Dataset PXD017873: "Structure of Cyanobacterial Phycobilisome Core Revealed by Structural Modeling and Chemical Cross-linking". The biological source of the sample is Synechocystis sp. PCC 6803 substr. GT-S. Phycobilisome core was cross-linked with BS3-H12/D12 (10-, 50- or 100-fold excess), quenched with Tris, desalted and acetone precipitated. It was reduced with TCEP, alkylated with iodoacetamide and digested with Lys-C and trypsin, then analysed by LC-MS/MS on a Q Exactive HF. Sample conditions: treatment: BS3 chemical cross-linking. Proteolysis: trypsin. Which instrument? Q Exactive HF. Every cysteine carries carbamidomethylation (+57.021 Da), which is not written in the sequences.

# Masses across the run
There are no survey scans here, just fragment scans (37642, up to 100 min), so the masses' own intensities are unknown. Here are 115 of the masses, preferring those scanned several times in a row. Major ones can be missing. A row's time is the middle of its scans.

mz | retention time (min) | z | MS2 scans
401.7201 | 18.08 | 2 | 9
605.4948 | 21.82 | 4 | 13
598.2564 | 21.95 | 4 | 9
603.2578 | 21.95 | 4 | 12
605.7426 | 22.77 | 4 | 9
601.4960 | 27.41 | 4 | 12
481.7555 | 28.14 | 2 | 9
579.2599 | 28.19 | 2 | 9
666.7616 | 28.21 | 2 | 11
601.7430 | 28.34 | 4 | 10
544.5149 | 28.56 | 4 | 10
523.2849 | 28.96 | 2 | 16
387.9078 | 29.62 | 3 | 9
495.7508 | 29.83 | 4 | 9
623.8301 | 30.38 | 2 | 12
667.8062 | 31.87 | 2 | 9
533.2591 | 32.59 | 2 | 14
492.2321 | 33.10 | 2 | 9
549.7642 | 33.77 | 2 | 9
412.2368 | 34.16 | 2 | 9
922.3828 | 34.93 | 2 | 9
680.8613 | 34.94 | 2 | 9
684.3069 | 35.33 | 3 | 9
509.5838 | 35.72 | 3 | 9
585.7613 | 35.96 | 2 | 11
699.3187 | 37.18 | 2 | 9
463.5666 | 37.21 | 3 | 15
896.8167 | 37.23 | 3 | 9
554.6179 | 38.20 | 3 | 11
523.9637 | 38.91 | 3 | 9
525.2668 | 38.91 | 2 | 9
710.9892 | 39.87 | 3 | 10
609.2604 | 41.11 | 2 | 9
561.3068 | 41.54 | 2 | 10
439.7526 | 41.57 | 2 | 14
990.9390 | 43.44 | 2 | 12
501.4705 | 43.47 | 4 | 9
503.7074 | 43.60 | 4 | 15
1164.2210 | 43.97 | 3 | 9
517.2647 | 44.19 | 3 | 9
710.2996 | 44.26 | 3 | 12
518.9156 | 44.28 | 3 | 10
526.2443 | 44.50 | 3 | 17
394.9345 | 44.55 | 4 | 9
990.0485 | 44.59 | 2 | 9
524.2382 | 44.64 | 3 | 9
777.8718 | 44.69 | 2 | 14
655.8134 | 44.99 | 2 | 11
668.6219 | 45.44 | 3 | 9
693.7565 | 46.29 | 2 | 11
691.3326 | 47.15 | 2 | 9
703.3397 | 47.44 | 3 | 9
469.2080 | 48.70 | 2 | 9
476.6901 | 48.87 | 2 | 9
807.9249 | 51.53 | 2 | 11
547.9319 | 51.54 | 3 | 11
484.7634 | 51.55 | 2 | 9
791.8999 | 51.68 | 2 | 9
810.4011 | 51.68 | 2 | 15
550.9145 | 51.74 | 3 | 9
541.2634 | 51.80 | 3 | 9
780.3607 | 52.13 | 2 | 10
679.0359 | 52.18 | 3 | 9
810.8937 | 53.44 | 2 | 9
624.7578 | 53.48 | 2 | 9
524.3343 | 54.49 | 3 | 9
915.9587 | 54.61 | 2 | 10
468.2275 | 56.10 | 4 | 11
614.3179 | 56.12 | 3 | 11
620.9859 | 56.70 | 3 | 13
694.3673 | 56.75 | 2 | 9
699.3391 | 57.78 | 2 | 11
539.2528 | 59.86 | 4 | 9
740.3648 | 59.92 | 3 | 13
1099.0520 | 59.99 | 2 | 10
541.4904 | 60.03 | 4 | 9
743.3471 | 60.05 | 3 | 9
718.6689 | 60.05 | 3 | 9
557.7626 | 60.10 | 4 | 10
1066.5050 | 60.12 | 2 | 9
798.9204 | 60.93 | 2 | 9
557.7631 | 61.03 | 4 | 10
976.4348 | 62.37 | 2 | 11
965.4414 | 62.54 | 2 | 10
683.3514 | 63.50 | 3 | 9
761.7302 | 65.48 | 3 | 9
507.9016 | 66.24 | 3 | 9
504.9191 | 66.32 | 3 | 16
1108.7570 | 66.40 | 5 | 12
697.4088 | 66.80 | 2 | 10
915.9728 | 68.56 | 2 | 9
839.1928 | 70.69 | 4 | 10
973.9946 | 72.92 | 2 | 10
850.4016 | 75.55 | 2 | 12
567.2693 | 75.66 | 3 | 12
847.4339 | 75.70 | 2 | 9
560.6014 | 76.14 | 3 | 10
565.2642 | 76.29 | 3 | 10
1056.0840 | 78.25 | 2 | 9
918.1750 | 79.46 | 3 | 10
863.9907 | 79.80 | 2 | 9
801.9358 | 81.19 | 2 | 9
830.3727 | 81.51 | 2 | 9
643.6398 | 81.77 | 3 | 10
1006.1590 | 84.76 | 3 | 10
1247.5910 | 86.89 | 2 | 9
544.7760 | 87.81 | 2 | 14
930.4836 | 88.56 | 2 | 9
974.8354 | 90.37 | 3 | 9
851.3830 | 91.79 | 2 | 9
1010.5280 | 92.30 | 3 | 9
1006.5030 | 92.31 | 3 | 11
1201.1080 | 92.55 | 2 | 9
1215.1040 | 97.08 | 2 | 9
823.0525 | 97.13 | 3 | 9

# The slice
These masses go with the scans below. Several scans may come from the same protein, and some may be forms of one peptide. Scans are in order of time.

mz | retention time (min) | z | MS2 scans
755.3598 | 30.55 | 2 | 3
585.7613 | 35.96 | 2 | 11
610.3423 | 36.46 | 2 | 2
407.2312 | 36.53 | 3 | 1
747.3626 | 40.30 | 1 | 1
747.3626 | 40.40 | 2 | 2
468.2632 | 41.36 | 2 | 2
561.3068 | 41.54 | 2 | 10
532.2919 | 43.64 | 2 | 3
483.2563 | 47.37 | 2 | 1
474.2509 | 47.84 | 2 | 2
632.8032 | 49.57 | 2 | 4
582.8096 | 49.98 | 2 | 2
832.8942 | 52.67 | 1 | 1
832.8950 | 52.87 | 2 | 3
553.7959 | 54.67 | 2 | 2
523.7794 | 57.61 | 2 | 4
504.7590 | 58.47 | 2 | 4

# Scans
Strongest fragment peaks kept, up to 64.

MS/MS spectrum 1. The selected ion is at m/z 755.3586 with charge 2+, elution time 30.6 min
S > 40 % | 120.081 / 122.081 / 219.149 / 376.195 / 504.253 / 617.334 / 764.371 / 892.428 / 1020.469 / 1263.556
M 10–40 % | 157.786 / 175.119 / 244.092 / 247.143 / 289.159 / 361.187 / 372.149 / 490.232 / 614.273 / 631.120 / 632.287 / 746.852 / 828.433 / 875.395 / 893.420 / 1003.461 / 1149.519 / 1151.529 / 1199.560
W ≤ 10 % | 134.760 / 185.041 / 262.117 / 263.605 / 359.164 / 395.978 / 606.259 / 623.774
Putative peptide: VFNEQQM(ox)IQSNR
Posterior probability: 99%
Ion assignments:
mz,ion
120.081,imm F
175.119,y1
219.149,a2
244.092,int NE
247.143,b2
262.117,int FN
289.159,y2
359.164,y3-NH3
361.187,b3
372.149,int NEQ
376.195,y3
490.232,b4
504.253,y4
617.334,y5
623.774,y10-NH3++
632.287,y10++
746.852,parent-NH3++
764.371,y6
828.433,y7-CH4SO
875.395,y7-NH3
892.428,y7
1003.461,y8-NH3
1020.469,y8
1149.519,y9
1263.556,y10

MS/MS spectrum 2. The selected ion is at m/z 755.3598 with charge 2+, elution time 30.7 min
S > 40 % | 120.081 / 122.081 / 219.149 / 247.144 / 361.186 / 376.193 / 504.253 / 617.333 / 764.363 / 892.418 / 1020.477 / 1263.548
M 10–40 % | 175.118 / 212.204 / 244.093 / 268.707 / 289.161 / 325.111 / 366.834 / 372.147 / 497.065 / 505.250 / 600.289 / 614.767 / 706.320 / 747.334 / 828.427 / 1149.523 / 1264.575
The same precursor as scan 1 and at about the same time. Recurring here: that scan's y2, y3, y4, y5, y6, y7, y8 and y9.
Putative peptide: VFNEQQM(ox)IQSNR
Posterior probability: 99%
Ion assignments:
mz,ion
120.081,imm F
175.118,y1
219.149,a2
244.093,int NE
247.144,b2
289.161,y2
361.186,b3
376.193,y3
504.253,y4
617.333,y5
747.334,y6-NH3
764.363,y6
828.427,y7-CH4SO
892.418,y7
1020.477,y8
1149.523,y9

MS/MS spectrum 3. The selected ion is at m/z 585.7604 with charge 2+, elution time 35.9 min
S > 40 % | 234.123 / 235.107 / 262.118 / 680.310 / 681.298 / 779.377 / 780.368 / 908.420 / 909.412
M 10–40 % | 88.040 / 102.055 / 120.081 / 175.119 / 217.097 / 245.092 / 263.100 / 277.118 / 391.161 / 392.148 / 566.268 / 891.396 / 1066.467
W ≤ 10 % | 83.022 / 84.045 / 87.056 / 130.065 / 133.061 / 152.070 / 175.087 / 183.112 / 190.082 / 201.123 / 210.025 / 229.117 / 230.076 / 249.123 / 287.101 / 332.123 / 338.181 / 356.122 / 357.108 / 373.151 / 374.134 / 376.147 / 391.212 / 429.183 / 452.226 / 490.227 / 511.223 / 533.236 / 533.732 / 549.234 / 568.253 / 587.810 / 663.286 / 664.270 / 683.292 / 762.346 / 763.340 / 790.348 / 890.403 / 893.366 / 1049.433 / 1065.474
Putative peptide: NFEVN(deam)NNYR
Posterior probability: 98%
Ion assignments:
mz,ion
84.045,imm E-H2O
87.056,a1
102.055,imm E
120.081,imm F
175.119,y1
201.123,int EV-CO
229.117,int EV
230.076,int N(deam)N
234.123,a2
245.092,b2-NH3
249.123,int FE-CO
262.118,b2
277.118,int FE
338.181,y2
373.151,b3-H2O
374.134,b3-NH3
391.161,b3
452.226,y3
490.227,b4
549.234,y4-NH3
566.268,y4
664.270,y5-NH3
681.298,y5
763.340,y6-NH3
780.368,y6
891.396,y7-H2O
909.412,y7

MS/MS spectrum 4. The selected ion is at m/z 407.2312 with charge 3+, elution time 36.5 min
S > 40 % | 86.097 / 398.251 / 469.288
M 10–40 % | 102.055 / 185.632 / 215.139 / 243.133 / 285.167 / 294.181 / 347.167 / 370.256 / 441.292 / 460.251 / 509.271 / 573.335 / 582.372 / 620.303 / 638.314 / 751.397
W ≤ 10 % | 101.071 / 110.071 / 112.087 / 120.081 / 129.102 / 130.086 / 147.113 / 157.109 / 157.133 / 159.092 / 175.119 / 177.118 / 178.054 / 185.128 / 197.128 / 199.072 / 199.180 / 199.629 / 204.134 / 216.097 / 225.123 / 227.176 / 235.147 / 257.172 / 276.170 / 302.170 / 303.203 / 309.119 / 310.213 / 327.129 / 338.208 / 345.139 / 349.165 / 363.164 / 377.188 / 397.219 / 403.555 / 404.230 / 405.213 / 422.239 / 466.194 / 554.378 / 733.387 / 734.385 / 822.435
Putative peptide: RQIALESQFK
Posterior probability: 99%
Ion assignments:
mz,ion
86.097,imm L/I
101.071,imm Q
102.055,imm E
112.087,imm R-NH3
120.081,imm F
129.102,y1-H2O
130.086,y1-NH3
147.113,y1
157.133,int IA-CO
185.128,int IA
199.629,b3++
215.139,int LE-CO
216.097,int SQ
225.123,int LE-H2O
235.147,b4++
243.133,int LE
257.172,a2
276.170,y2-H2O
285.167,b2
294.181,y2
327.129,int ESQ-H2O
345.139,int ESQ
363.164,int SQF
370.256,a3
398.251,b3
404.230,y3-H2O
405.213,y3-NH3
422.239,y3
441.292,a4
469.288,b4
509.271,y4
554.378,a5
582.372,b5
620.303,y5-H2O
638.314,y5
733.387,y6-H2O
751.397,y6
822.435,y7

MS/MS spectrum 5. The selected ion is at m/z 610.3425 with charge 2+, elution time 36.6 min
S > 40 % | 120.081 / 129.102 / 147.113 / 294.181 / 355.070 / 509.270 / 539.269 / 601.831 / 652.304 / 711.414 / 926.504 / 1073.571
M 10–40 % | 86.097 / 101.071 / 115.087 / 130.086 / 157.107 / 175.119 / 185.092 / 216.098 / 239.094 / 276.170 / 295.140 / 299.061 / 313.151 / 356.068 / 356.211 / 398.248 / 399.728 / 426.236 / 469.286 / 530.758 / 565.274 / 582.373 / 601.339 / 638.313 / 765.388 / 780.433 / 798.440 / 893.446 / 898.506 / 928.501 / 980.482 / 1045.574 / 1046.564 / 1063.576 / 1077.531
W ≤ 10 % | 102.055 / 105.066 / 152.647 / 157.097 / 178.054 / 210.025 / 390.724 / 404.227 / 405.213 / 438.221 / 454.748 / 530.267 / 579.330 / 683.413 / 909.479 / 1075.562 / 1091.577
Same neutral mass as scan 4, in a different charge state and at about the same time. The peaks in common include that scan's b3, b4, b5, y1, y2, y4 and y5.
Putative peptide: RQIALESQFK
Posterior probability: 99%
Ion assignments:
mz,ion
86.097,imm L/I
101.071,imm Q
102.055,imm E
120.081,imm F
129.102,y1-H2O
130.086,y1-NH3
147.113,y1
216.098,int SQ
276.170,y2-H2O
294.181,y2
356.211,b6++
390.724,b7-H2O++
398.248,b3
399.728,b7++
404.227,y3-H2O
405.213,y3-NH3
454.748,b8-H2O++
469.286,b4
509.270,y4
582.373,b5
601.339,parent-H2O++
601.831,parent-NH3++
638.313,y5
711.414,b6
780.433,b7-H2O
798.440,b7
898.506,a8
909.479,b8-NH3
926.504,b8
1045.574,y9-H2O
1063.576,y9
1073.571,b9

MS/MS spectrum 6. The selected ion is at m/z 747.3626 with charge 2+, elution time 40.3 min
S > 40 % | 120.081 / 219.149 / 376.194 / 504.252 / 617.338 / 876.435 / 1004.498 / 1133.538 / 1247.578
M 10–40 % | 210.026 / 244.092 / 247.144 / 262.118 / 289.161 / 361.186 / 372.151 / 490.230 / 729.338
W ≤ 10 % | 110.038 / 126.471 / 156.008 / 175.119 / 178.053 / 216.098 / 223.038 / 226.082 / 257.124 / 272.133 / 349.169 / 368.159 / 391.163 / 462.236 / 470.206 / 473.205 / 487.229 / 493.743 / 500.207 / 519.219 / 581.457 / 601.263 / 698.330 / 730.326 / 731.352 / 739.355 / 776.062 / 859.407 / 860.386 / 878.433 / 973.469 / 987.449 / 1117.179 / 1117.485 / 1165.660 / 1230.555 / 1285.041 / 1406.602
Relative to scan 1, this peptide measures about 15.99 Da lighter. The peaks in common include scan 1's b2, b3, b4, y1, y2, y3, y4 and y5. Moved by the same mass: that scan's y7 to 876.435, y8 to 1004.498, y9 to 1133.538, y10 to 1247.578.
Putative peptide: VFNEQQMIQSNR
Posterior probability: 99%
Ion assignments:
mz,ion
120.081,imm F
175.119,y1
216.098,int QS
219.149,a2
226.082,int NE-H2O
244.092,int NE
247.144,b2
257.124,int QQ
262.118,int FN
272.133,y2-NH3
289.161,y2
361.186,b3
372.151,int NEQ
376.194,y3
391.163,int FNE
462.236,a4
473.205,b4-NH3
487.229,y4-NH3
490.230,b4
493.743,y8-H2O++
500.207,int NEQQ
504.252,y4
519.219,int FNEQ
601.263,b5-NH3
617.338,y5
731.352,y6-NH3
859.407,y7-NH3
876.435,y7
1004.498,y8
1133.538,y9
1230.555,y10-NH3
1247.578,y10

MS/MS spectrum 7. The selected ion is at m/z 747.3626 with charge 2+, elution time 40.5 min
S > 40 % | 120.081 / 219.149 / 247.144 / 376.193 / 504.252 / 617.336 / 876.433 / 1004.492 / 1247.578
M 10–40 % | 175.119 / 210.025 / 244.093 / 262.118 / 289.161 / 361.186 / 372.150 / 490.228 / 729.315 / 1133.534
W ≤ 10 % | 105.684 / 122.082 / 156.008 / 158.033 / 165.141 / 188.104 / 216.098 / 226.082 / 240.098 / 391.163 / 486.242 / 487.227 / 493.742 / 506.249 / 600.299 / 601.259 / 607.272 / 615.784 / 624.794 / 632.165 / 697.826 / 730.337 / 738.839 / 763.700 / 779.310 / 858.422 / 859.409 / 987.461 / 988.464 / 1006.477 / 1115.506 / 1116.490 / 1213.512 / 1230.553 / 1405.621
The same precursor as scan 6 and at about the same time. Shared peaks include scan 6's y2, y3, y4, y5, y7, y8, y9 and y10.
Putative peptide: VFNEQQMIQSNR
Posterior probability: 99%
Ion assignments:
mz,ion
120.081,imm F
175.119,y1
188.104,int QS-CO
216.098,int QS
219.149,a2
226.082,int NE-H2O
244.093,int NE
247.144,b2
262.118,int FN
289.161,y2
361.186,b3
372.150,int NEQ
376.193,y3
391.163,int FNE
486.242,y4-H2O
487.227,y4-NH3
490.228,b4
493.742,y8-H2O++
504.252,y4
601.259,b5-NH3
615.784,y10-NH3++
617.336,y5
697.826,y11++
729.315,b6-NH3
858.422,y7-H2O
859.409,y7-NH3
876.433,y7
987.461,y8-NH3
988.464,y8-NH3 M+1
1004.492,y8
1133.534,y9
1230.553,y10-NH3
1247.578,y10

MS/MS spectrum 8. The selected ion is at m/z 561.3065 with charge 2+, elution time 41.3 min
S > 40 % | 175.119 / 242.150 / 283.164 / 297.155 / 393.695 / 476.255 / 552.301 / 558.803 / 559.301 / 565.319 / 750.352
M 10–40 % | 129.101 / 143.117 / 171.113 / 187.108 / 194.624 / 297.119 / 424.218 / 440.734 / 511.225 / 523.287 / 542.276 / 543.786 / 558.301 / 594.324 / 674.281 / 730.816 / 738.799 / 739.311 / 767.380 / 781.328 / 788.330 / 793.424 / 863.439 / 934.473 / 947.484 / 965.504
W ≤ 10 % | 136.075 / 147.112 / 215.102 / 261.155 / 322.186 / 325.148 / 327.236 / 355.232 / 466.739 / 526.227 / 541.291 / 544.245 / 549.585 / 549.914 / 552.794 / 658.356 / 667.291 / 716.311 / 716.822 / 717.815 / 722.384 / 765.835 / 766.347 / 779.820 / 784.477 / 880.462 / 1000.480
Putative peptide: GLALSDSFRR
Posterior probability: 99%
Ion assignments:
mz,ion
143.117,a2
171.113,b2
175.119,y1
242.150,b3
327.236,a4
355.232,b4
440.734,y7++
476.255,y8++
552.301,parent-H2O++
552.794,parent-NH3++
565.319,y4
750.352,y6-NH3
767.380,y6
863.439,y7-NH3
880.462,y7
934.473,y8-NH3
947.484,b9

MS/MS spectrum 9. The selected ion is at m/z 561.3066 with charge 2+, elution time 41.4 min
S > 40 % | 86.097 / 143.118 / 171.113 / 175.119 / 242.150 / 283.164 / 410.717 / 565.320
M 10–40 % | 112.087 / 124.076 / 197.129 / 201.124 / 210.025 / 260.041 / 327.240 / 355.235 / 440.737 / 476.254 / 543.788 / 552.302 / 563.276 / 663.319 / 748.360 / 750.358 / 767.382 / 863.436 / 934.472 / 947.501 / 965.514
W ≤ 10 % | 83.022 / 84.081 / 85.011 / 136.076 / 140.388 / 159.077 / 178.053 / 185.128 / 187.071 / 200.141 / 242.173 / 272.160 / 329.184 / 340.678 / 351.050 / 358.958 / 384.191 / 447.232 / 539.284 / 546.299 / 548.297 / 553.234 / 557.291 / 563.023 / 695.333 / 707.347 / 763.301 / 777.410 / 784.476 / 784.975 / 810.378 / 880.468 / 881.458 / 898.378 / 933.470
The same precursor as scan 8 and at about the same time. Recurring here: scan 8's b4, b9, y1, y4, y6, y7, y7++ and y8++.
Putative peptide: GLALSDSFRR
Posterior probability: 99%
Ion assignments:
mz,ion
86.097,imm L/I
112.087,imm R-NH3
143.118,a2
171.113,b2
175.119,y1
185.128,int LA
201.124,int LS
242.150,b3
272.160,int ALS
327.240,a4
340.678,y5++
355.235,b4
384.191,y6++
440.737,y7++
476.254,y8++
539.284,b6-H2O
548.297,y4-NH3
552.302,parent-H2O++
557.291,b6
565.320,y4
663.319,y5-NH3
750.358,y6-NH3
767.382,y6
863.436,y7-NH3
880.468,y7
934.472,y8-NH3
947.501,b9

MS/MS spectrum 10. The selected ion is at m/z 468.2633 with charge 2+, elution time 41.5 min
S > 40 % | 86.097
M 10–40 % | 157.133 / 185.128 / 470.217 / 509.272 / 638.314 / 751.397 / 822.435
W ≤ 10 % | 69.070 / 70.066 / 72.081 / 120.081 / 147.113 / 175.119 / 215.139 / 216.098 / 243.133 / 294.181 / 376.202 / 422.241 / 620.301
Against scan 5, this peptide measures about 284.16 Da lighter. The peaks in common include that scan's y1, y2, y4 and y5. Shifted by that mass: scan 5's b4 to 185.128 (b2 here).
Putative peptide: IALESQFK
Posterior probability: 99%
Ion assignments:
mz,ion
86.097,imm L/I
120.081,imm F
147.113,y1
157.133,a2
185.128,b2
215.139,int LE-CO
216.098,int SQ
243.133,int LE
294.181,y2
376.202,y6++
422.241,y3
509.272,y4
620.301,y5-H2O
638.314,y5
751.397,y6
822.435,y7

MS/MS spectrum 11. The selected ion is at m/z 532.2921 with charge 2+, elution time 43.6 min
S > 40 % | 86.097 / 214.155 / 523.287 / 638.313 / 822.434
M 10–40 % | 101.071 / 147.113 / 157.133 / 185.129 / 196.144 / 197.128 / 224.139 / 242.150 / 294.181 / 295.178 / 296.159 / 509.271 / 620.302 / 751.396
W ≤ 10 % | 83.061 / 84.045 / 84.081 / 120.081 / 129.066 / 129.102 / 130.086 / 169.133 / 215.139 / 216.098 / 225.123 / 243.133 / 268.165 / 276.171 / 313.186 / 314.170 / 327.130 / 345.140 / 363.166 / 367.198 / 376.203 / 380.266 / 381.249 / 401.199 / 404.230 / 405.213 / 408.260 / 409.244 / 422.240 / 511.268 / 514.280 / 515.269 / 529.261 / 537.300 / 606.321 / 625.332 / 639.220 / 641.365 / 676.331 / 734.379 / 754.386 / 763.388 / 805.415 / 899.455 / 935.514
Compared with scan 10, this peptide measures about 128.06 Da heavier. The peaks in common include scan 10's y1, y2, y3, y4, y5, y6, y6++ and y7. Moved by the same mass: that scan's b2 to 313.186 (b3 here).
Putative peptide: QIALESQFK
Posterior probability: 99%
Ion assignments:
mz,ion
84.045,imm E-H2O
84.081,imm K-NH3
86.097,imm L/I
101.071,a1
120.081,imm F
129.102,y1-H2O
130.086,y1-NH3
147.113,y1
157.133,int IA-CO
185.129,int IA
214.155,a2
215.139,int LE-CO
216.098,int SQ
224.139,b2-H2O
225.123,b2-NH3
242.150,b2
243.133,int LE
276.171,y2-H2O
294.181,y2
295.178,b3-H2O
296.159,b3-NH3
313.186,b3
314.170,int ALE
327.130,int ESQ-H2O
345.140,int ESQ
363.166,int SQF
367.198,y6-H2O++
376.203,y6++
401.199,int ALES
404.230,y3-H2O
405.213,y3-NH3
408.260,b4-H2O
409.244,b4-NH3
422.240,y3
509.271,y4
523.287,parent-H2O++
537.300,b5-H2O
620.302,y5-H2O
638.313,y5
751.396,y6
805.415,y7-NH3
822.434,y7
899.455,b8-H2O
935.514,y8

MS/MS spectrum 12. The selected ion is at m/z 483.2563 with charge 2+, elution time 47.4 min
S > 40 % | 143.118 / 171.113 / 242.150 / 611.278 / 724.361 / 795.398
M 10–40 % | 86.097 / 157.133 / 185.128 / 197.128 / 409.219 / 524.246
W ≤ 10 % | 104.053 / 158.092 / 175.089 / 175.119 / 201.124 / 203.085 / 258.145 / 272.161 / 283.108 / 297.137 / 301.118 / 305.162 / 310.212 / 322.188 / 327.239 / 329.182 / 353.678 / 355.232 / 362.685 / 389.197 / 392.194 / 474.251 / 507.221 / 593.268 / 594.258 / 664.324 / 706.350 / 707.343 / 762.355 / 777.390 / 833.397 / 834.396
Compared with scan 8, this peptide measures about 156.10 Da lighter. The peaks in common include scan 8's b2, b3, b4 and y1. Moved by the same mass, divided by the ion's charge: scan 8's y4 to 409.219 (y3 here), y6 to 611.278 (y5 here), y7 to 724.361 (y6 here), y7++ to 362.685 (y6++ here).
Putative peptide: GLALSDSFR
Posterior probability: 99%
Ion assignments:
mz,ion
86.097,imm L/I
143.118,a2
157.133,int LA-CO
158.092,y1-NH3
171.113,b2
175.119,y1
185.128,int LA
201.124,int LS
242.150,b3
272.161,int ALS
297.137,y5-H2O++
305.162,y2-NH3
322.188,y2
327.239,a4
353.678,y6-H2O++
355.232,b4
362.685,y6++
389.197,y7-H2O++
392.194,y3-NH3
409.219,y3
474.251,parent-H2O++
507.221,y4-NH3
524.246,y4
593.268,y5-H2O
611.278,y5
706.350,y6-H2O
724.361,y6
777.390,y7-H2O
795.398,y7

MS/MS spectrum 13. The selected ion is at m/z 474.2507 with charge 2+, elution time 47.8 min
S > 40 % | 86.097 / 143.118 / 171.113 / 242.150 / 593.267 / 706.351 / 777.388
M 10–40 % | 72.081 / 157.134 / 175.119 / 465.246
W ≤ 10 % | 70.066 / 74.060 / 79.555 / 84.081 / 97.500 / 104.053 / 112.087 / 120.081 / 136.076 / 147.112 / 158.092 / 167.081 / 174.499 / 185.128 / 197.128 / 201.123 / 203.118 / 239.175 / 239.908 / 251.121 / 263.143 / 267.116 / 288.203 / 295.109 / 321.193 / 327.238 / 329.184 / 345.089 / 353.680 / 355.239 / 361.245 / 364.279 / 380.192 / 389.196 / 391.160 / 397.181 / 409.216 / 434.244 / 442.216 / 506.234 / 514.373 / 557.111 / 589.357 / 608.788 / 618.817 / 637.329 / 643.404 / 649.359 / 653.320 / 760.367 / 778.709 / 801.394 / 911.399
Against scan 12, this peptide measures about 18.01 Da lighter. The peaks in common include scan 12's b2, b3, y1 and y3. Moved by the same mass, divided by the ion's charge: scan 12's y4 to 506.234, y5 to 593.267, y6 to 706.351, y6++ to 353.680, y7 to 777.388.
Putative peptide: GLALSD(-h2o)SFR
Posterior probability: 85%
Alternative assignments: something unlisted (15%)
Ion assignments:
mz,ion
86.097,imm L/I
112.087,imm R-NH3
120.081,imm F
143.118,a2
157.134,int LA-CO
158.092,y1-NH3
171.113,b2
175.119,y1
185.128,int LA
201.123,int LS
242.150,b3
353.680,y6++
380.192,y7-H2O++
389.196,y7++
409.216,y3
465.246,parent-H2O++
506.234,y4
593.267,y5
706.351,y6
760.367,y7-NH3
777.388,y7

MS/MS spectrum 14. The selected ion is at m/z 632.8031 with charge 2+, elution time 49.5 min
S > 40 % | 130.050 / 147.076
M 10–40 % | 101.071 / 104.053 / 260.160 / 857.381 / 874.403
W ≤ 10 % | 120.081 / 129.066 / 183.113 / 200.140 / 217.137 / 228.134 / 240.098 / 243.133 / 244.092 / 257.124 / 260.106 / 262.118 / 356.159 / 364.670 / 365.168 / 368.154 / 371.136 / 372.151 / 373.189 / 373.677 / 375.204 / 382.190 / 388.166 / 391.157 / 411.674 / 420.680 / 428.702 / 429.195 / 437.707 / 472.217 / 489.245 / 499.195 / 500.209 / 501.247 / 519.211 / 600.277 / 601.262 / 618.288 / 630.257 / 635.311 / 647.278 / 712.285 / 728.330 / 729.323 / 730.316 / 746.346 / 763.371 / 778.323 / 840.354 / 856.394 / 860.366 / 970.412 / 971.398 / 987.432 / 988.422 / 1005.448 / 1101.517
Putative peptide: QVFNEQQMIQ
Posterior probability: 99%
Ion assignments:
mz,ion
101.071,a1
104.053,imm M
120.081,imm F
129.066,y1-H2O
130.050,y1-NH3
147.076,y1
200.140,a2
228.134,b2
243.133,y2-NH3
244.092,int NE
257.124,int QQ
260.106,int QM
260.160,y2
262.118,int FN
372.151,int NEQ
373.189,y3-H2O
375.204,b3
388.166,int QQM
472.217,b4-NH3
489.245,b4
500.209,int NEQQ
501.247,y4-H2O
600.277,b5-H2O
601.262,b5-NH3
618.288,b5
728.330,b6-H2O
729.323,b6-NH3
746.346,b6
856.394,b7-H2O
857.381,b7-NH3
874.403,b7
987.432,b8-H2O
988.422,b8-NH3
1005.448,b8

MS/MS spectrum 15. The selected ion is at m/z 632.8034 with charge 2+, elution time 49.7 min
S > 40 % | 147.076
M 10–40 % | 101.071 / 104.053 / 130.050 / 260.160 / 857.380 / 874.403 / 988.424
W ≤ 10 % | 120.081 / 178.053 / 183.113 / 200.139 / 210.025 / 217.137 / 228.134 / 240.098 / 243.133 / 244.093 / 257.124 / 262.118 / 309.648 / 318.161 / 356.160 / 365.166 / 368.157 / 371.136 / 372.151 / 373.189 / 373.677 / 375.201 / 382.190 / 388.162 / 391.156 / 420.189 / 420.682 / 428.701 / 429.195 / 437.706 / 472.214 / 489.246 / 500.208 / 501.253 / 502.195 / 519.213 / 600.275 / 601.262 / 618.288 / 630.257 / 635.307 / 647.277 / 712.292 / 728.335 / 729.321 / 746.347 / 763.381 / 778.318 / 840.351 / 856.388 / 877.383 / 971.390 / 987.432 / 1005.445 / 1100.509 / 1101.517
Same precursor as scan 14 and at about the same time. Shared peaks include that scan's b3, b4, b5, b6, b7, b8, y1 and y2.
Putative peptide: QVFNEQQMIQ
Posterior probability: 99%
Ion assignments:
mz,ion
101.071,a1
104.053,imm M
120.081,imm F
130.050,y1-NH3
147.076,y1
200.139,a2
228.134,b2
243.133,y2-NH3
244.093,int NE
257.124,int QQ
260.160,y2
262.118,int FN
372.151,int NEQ
373.189,y3-H2O
375.201,b3
388.162,int QQM
472.214,b4-NH3
489.246,b4
500.208,int NEQQ
600.275,b5-H2O
601.262,b5-NH3
618.288,b5
728.335,b6-H2O
729.321,b6-NH3
746.347,b6
856.388,b7-H2O
857.380,b7-NH3
874.403,b7
987.432,b8-H2O
988.424,b8-NH3
1005.445,b8
1100.509,b9-H2O
1101.517,b9-H2O M+1

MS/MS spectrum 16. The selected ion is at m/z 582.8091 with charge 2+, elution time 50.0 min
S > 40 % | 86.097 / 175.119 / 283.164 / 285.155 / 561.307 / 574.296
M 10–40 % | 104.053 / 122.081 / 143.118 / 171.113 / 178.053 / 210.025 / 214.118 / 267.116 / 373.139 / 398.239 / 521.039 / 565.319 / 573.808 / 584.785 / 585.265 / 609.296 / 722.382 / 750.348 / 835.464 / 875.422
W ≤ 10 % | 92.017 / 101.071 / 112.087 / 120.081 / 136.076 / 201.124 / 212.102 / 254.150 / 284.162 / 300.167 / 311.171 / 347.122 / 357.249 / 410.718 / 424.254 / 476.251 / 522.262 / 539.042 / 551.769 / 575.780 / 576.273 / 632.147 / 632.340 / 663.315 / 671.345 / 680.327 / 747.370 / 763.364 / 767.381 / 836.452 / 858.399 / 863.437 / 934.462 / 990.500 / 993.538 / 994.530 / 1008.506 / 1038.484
Against scan 9, this peptide measures about 43.00 Da heavier. The peaks in common include scan 9's y1, y4, y6 and y8++. Shifted by that mass: scan 9's b2 to 214.118, b3 to 285.155, b4 to 398.239, b9 to 990.500.
Putative peptide: (carb)-GLALSDSFRR
Posterior probability: 85%
Alternative assignments: something unlisted (15%)
Ion assignments:
mz,ion
86.097,imm L/I
112.087,imm R-NH3
120.081,imm F
175.119,y1
214.118,b2
285.155,b3
398.239,b4
476.251,y8++
565.319,y4
573.808,parent-H2O++
574.296,parent-NH3++
663.315,y5-NH3
750.348,y6-NH3
767.381,y6
863.437,y7-NH3
990.500,b9

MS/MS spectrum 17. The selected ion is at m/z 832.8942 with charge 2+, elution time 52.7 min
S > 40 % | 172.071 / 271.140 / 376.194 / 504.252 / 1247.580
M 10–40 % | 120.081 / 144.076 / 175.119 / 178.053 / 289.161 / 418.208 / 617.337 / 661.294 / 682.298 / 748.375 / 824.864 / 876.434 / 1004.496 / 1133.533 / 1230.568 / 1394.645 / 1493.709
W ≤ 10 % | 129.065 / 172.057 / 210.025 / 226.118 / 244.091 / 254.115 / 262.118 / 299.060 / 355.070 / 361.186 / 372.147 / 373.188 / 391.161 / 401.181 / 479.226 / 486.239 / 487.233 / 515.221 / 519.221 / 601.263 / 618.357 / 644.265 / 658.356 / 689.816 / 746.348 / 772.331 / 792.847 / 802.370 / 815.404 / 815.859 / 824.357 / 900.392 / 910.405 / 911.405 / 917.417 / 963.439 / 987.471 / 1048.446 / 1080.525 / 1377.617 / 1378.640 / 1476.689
Against scan 6, this peptide measures about 171.06 Da heavier. Recurring here: that scan's y2, y3, y4, y5, y7, y8, y9 and y10. Moved by the same mass: scan 6's b2 to 418.208 (b3 here), b4 to 661.294 (b5 here).
Putative peptide: (carb)-QVFNEQQMIQSNR
Posterior probability: 80%
Alternative assignments: something unlisted (20%)
Ion assignments:
mz,ion
120.081,imm F
144.076,a1
172.071,b1
175.119,y1
244.091,int NE
254.115,b2-NH3
262.118,int FN
271.140,b2
289.161,y2
361.186,int VFN
373.188,int QMI
376.194,y3
391.161,int FNE
401.181,b3-NH3
418.208,b3
486.239,y4-H2O
504.252,y4
515.221,b4-NH3
519.221,int FNEQ
617.337,y5
644.265,b5-NH3
661.294,b5
748.375,y6
772.331,b6-NH3
876.434,y7
900.392,b7-NH3
917.417,b7
987.471,y8-NH3
1004.496,y8
1048.446,b8
1133.533,y9
1247.580,y10
1377.617,y11-NH3
1394.645,y11
1476.689,y12-NH3
1493.709,y12

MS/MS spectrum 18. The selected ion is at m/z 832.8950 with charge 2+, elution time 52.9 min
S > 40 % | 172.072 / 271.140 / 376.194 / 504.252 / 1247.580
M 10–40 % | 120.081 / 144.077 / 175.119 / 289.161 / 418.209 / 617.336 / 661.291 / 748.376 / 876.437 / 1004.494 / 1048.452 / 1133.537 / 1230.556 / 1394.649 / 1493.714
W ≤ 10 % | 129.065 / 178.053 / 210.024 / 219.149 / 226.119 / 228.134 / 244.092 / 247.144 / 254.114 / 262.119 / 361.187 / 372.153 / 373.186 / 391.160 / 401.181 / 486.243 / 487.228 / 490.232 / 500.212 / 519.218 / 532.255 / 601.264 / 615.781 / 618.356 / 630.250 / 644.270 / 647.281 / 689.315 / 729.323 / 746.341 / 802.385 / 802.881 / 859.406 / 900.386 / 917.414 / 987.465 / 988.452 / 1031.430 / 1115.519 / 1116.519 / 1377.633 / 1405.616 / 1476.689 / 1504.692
Compared with scan 6, this peptide measures about 171.06 Da heavier. Recurring here: that scan's y2, y3, y4, y5, y7, y8, y9 and y10. Moved by the same mass: that scan's b2 to 418.209 (b3 here), b3 to 532.255 (b4 here), b4 to 661.291 (b5 here).
Putative peptide: (carb)-QVFNEQQMIQSNR
Posterior probability: 85%
Alternative assignments: something unlisted (15%)
Ion assignments:
mz,ion
120.081,imm F
144.077,a1
172.072,b1
175.119,y1
219.149,int VF-CO
244.092,int NE
247.144,int VF
254.114,b2-NH3
262.119,int FN
271.140,b2
289.161,y2
361.187,int VFN
372.153,int NEQ
376.194,y3
391.160,int FNE
401.181,b3-NH3
418.209,b3
486.243,y4-H2O
487.228,y4-NH3
490.232,int VFNE
500.212,int NEQQ
504.252,y4
519.218,int FNEQ
532.255,b4
615.781,y10-NH3++
617.336,y5
644.270,b5-NH3
661.291,b5
689.315,y11-NH3++
748.376,y6
859.406,y7-NH3
876.437,y7
900.386,b7-NH3
917.414,b7
987.465,y8-NH3
1004.494,y8
1031.430,b8-NH3
1048.452,b8
1115.519,y9-H2O
1116.519,y9-NH3
1133.537,y9
1230.556,y10-NH3
1247.580,y10
1377.633,y11-NH3
1394.649,y11
1476.689,y12-NH3
1493.714,y12

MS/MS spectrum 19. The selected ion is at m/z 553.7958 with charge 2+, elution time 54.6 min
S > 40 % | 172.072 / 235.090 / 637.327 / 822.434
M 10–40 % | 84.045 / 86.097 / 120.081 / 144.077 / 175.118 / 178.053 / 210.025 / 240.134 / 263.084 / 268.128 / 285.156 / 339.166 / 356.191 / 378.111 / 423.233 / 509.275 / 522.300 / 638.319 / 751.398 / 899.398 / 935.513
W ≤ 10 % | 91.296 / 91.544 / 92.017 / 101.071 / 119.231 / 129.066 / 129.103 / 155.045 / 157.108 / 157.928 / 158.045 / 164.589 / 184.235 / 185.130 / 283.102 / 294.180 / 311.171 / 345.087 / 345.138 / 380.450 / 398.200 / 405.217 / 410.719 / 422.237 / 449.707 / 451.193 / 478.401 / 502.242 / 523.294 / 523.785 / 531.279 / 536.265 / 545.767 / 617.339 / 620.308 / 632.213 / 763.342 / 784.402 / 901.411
Against scan 11, the neutral mass is about 43.01 Da heavier. The peaks in common include scan 11's y2, y3, y4, y5, y6, y7 and y8. Moved by the same mass: scan 11's b2 to 285.156, b3 to 356.191.
Putative peptide: (carb)-QIALESQFK
Posterior probability: 85%
Alternative assignments: something unlisted (15%)
Ion assignments:
mz,ion
84.045,imm E-H2O
86.097,imm L/I
101.071,imm Q
120.081,imm F
129.103,y1-H2O
144.077,a1
172.072,b1
185.130,int IA
268.128,b2-NH3
285.156,b2
294.180,y2
339.166,b3-NH3
345.138,int ESQ
356.191,b3
405.217,y3-NH3
422.237,y3
509.275,y4
620.308,y5-H2O
638.319,y5
751.398,y6
822.434,y7
935.513,y8

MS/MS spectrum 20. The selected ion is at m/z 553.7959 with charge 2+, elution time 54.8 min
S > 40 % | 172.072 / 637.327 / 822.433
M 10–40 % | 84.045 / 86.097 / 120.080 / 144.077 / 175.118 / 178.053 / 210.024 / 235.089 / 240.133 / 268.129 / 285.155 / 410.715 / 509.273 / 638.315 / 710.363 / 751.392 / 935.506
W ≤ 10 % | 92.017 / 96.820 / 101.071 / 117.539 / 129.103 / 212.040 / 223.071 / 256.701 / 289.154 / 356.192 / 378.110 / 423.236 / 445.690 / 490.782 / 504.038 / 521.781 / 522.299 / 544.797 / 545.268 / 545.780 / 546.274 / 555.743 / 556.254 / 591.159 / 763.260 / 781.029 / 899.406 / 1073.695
Same precursor as scan 19 and at about the same time. The peaks in common include that scan's b1, b2, b3, y4, y5, y6, y7 and y8.
Putative peptide: (carb)-QIALESQFK
Posterior probability: 85%
Alternative assignments: something unlisted (15%)
Ion assignments:
mz,ion
84.045,imm E-H2O
86.097,imm L/I
101.071,imm Q
120.080,imm F
129.103,y1-H2O
144.077,a1
172.072,b1
268.129,b2-NH3
285.155,b2
356.192,b3
509.273,y4
638.315,y5
751.392,y6
822.433,y7
935.506,y8

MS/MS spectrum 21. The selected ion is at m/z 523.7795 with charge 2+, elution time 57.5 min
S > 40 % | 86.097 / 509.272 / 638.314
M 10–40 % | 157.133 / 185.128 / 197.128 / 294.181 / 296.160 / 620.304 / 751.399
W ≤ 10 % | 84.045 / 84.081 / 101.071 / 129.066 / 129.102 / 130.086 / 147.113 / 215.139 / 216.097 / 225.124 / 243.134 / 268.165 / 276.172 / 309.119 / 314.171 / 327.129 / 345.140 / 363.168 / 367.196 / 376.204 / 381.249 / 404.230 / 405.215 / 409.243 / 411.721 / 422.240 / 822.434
Against scan 11, this peptide measures about 17.03 Da lighter. The peaks in common include that scan's y1, y2, y3, y4, y5, y6, y6++ and y7. Shifted by that mass: that scan's b2 to 225.124, b3 to 296.160.
Putative peptide: (pyro)-QIALESQFK
Posterior probability: 99%
Ion assignments:
mz,ion
84.045,a1
84.081,imm K-NH3
86.097,imm L/I
101.071,imm Q
129.102,y1-H2O
130.086,y1-NH3
147.113,y1
157.133,int IA-CO
185.128,int IA
197.128,a2
215.139,int LE-CO
216.097,int SQ
225.124,b2
243.134,int LE
268.165,a3
276.172,y2-H2O
294.181,y2
296.160,b3
314.171,int ALE
327.129,int ESQ-H2O
345.140,int ESQ
363.168,int SQF
367.196,y6-H2O++
376.204,y6++
381.249,a4
404.230,y3-H2O
405.215,y3-NH3
409.243,b4
411.721,y7++
422.240,y3
509.272,y4
620.304,y5-H2O
638.314,y5
751.399,y6
822.434,y7

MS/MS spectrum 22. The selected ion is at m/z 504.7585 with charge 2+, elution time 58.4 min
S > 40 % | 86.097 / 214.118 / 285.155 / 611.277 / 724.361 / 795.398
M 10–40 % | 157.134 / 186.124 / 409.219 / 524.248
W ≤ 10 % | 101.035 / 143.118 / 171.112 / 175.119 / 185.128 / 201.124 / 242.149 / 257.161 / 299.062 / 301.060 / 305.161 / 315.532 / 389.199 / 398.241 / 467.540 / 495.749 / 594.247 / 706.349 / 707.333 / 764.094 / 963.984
Relative to scan 12, the neutral mass is about 43.00 Da heavier. Shared peaks include that scan's y1, y3, y4, y5, y6 and y7. Moved by the same mass: that scan's b2 to 214.118, b3 to 285.155, b4 to 398.241.
Putative peptide: (carb)-GLALSDSFR
Posterior probability: 90%
Ion assignments:
mz,ion
86.097,imm L/I
101.035,b1
157.134,int LA-CO
175.119,y1
185.128,int LA
186.124,a2
201.124,int LS
214.118,b2
257.161,a3
285.155,b3
305.161,y2-NH3
389.199,y7-H2O++
398.241,b4
409.219,y3
495.749,parent-H2O++
524.248,y4
594.247,y5-NH3
611.277,y5
706.349,y6-H2O
707.333,y6-NH3
724.361,y6
795.398,y7

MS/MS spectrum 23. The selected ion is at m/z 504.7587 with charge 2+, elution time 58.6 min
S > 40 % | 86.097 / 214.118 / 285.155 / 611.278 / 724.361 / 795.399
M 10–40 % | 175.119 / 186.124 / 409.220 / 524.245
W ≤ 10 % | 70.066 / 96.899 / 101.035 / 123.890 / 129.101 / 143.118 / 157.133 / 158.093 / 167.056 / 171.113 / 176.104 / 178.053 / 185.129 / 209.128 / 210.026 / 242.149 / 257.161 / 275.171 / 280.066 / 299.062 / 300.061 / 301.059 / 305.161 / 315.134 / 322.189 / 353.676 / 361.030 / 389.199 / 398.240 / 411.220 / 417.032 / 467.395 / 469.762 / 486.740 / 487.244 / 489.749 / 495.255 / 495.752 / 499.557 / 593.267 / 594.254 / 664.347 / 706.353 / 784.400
Same precursor as scan 22 and at about the same time. The peaks in common include scan 22's b3, b4, y1, y3, y4, y5, y6 and y7.
Putative peptide: (carb)-GLALSDSFR
Posterior probability: 90%
Ion assignments:
mz,ion
86.097,imm L/I
101.035,b1
157.133,int LA-CO
158.093,y1-NH3
175.119,y1
185.129,int LA
186.124,a2
214.118,b2
257.161,a3
285.155,b3
305.161,y2-NH3
322.189,y2
353.676,y6-H2O++
389.199,y7-H2O++
398.240,b4
409.220,y3
495.752,parent-H2O++
524.245,y4
593.267,y5-H2O
594.254,y5-NH3
611.278,y5
706.353,y6-H2O
724.361,y6
795.399,y7

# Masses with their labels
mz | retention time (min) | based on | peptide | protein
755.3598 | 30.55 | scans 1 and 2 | VFNEQQM(ox)IQSNR | cpcL
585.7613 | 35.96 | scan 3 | NFEVN(deam)NNYR | cpcL
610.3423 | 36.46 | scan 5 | RQIALESQFK | cpcL
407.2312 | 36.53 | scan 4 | RQIALESQFK | cpcL
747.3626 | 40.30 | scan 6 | VFNEQQMIQSNR | cpcL
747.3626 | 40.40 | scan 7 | VFNEQQMIQSNR | cpcL
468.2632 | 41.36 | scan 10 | IALESQFK | cpcL
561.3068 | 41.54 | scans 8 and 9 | GLALSDSFRR | cpcL
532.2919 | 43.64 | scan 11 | QIALESQFK | cpcL
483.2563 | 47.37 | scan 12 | GLALSDSFR | cpcL
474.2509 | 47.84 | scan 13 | GLALSD(-h2o)SFR | cpcL
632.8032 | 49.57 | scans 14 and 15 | QVFNEQQMIQ | cpcL
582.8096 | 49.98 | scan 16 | (carb)-GLALSDSFRR | cpcL
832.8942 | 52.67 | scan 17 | (carb)-QVFNEQQMIQSNR (uncertain) | cpcL, if the peptide is right
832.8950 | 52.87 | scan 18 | (carb)-QVFNEQQMIQSNR | cpcL
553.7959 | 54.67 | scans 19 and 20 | (carb)-QIALESQFK | cpcL
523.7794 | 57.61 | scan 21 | (pyro)-QIALESQFK | cpcL
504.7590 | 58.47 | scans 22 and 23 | (carb)-GLALSDSFR | cpcL

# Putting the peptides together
- Scans 1, 2, 3, 4, 5, 6, 7, 8, 9, 10, 11, 12, 13, 14, 15, 16, 18, 19, 20, 21, 22 and 23: 9 peptides of Photosystem I-associated linker protein CpcL (cpcL, P74625). These scans cover residues 52-73, 85-94 and 96-104 of its 249 residues. Scan 17 may belong here too.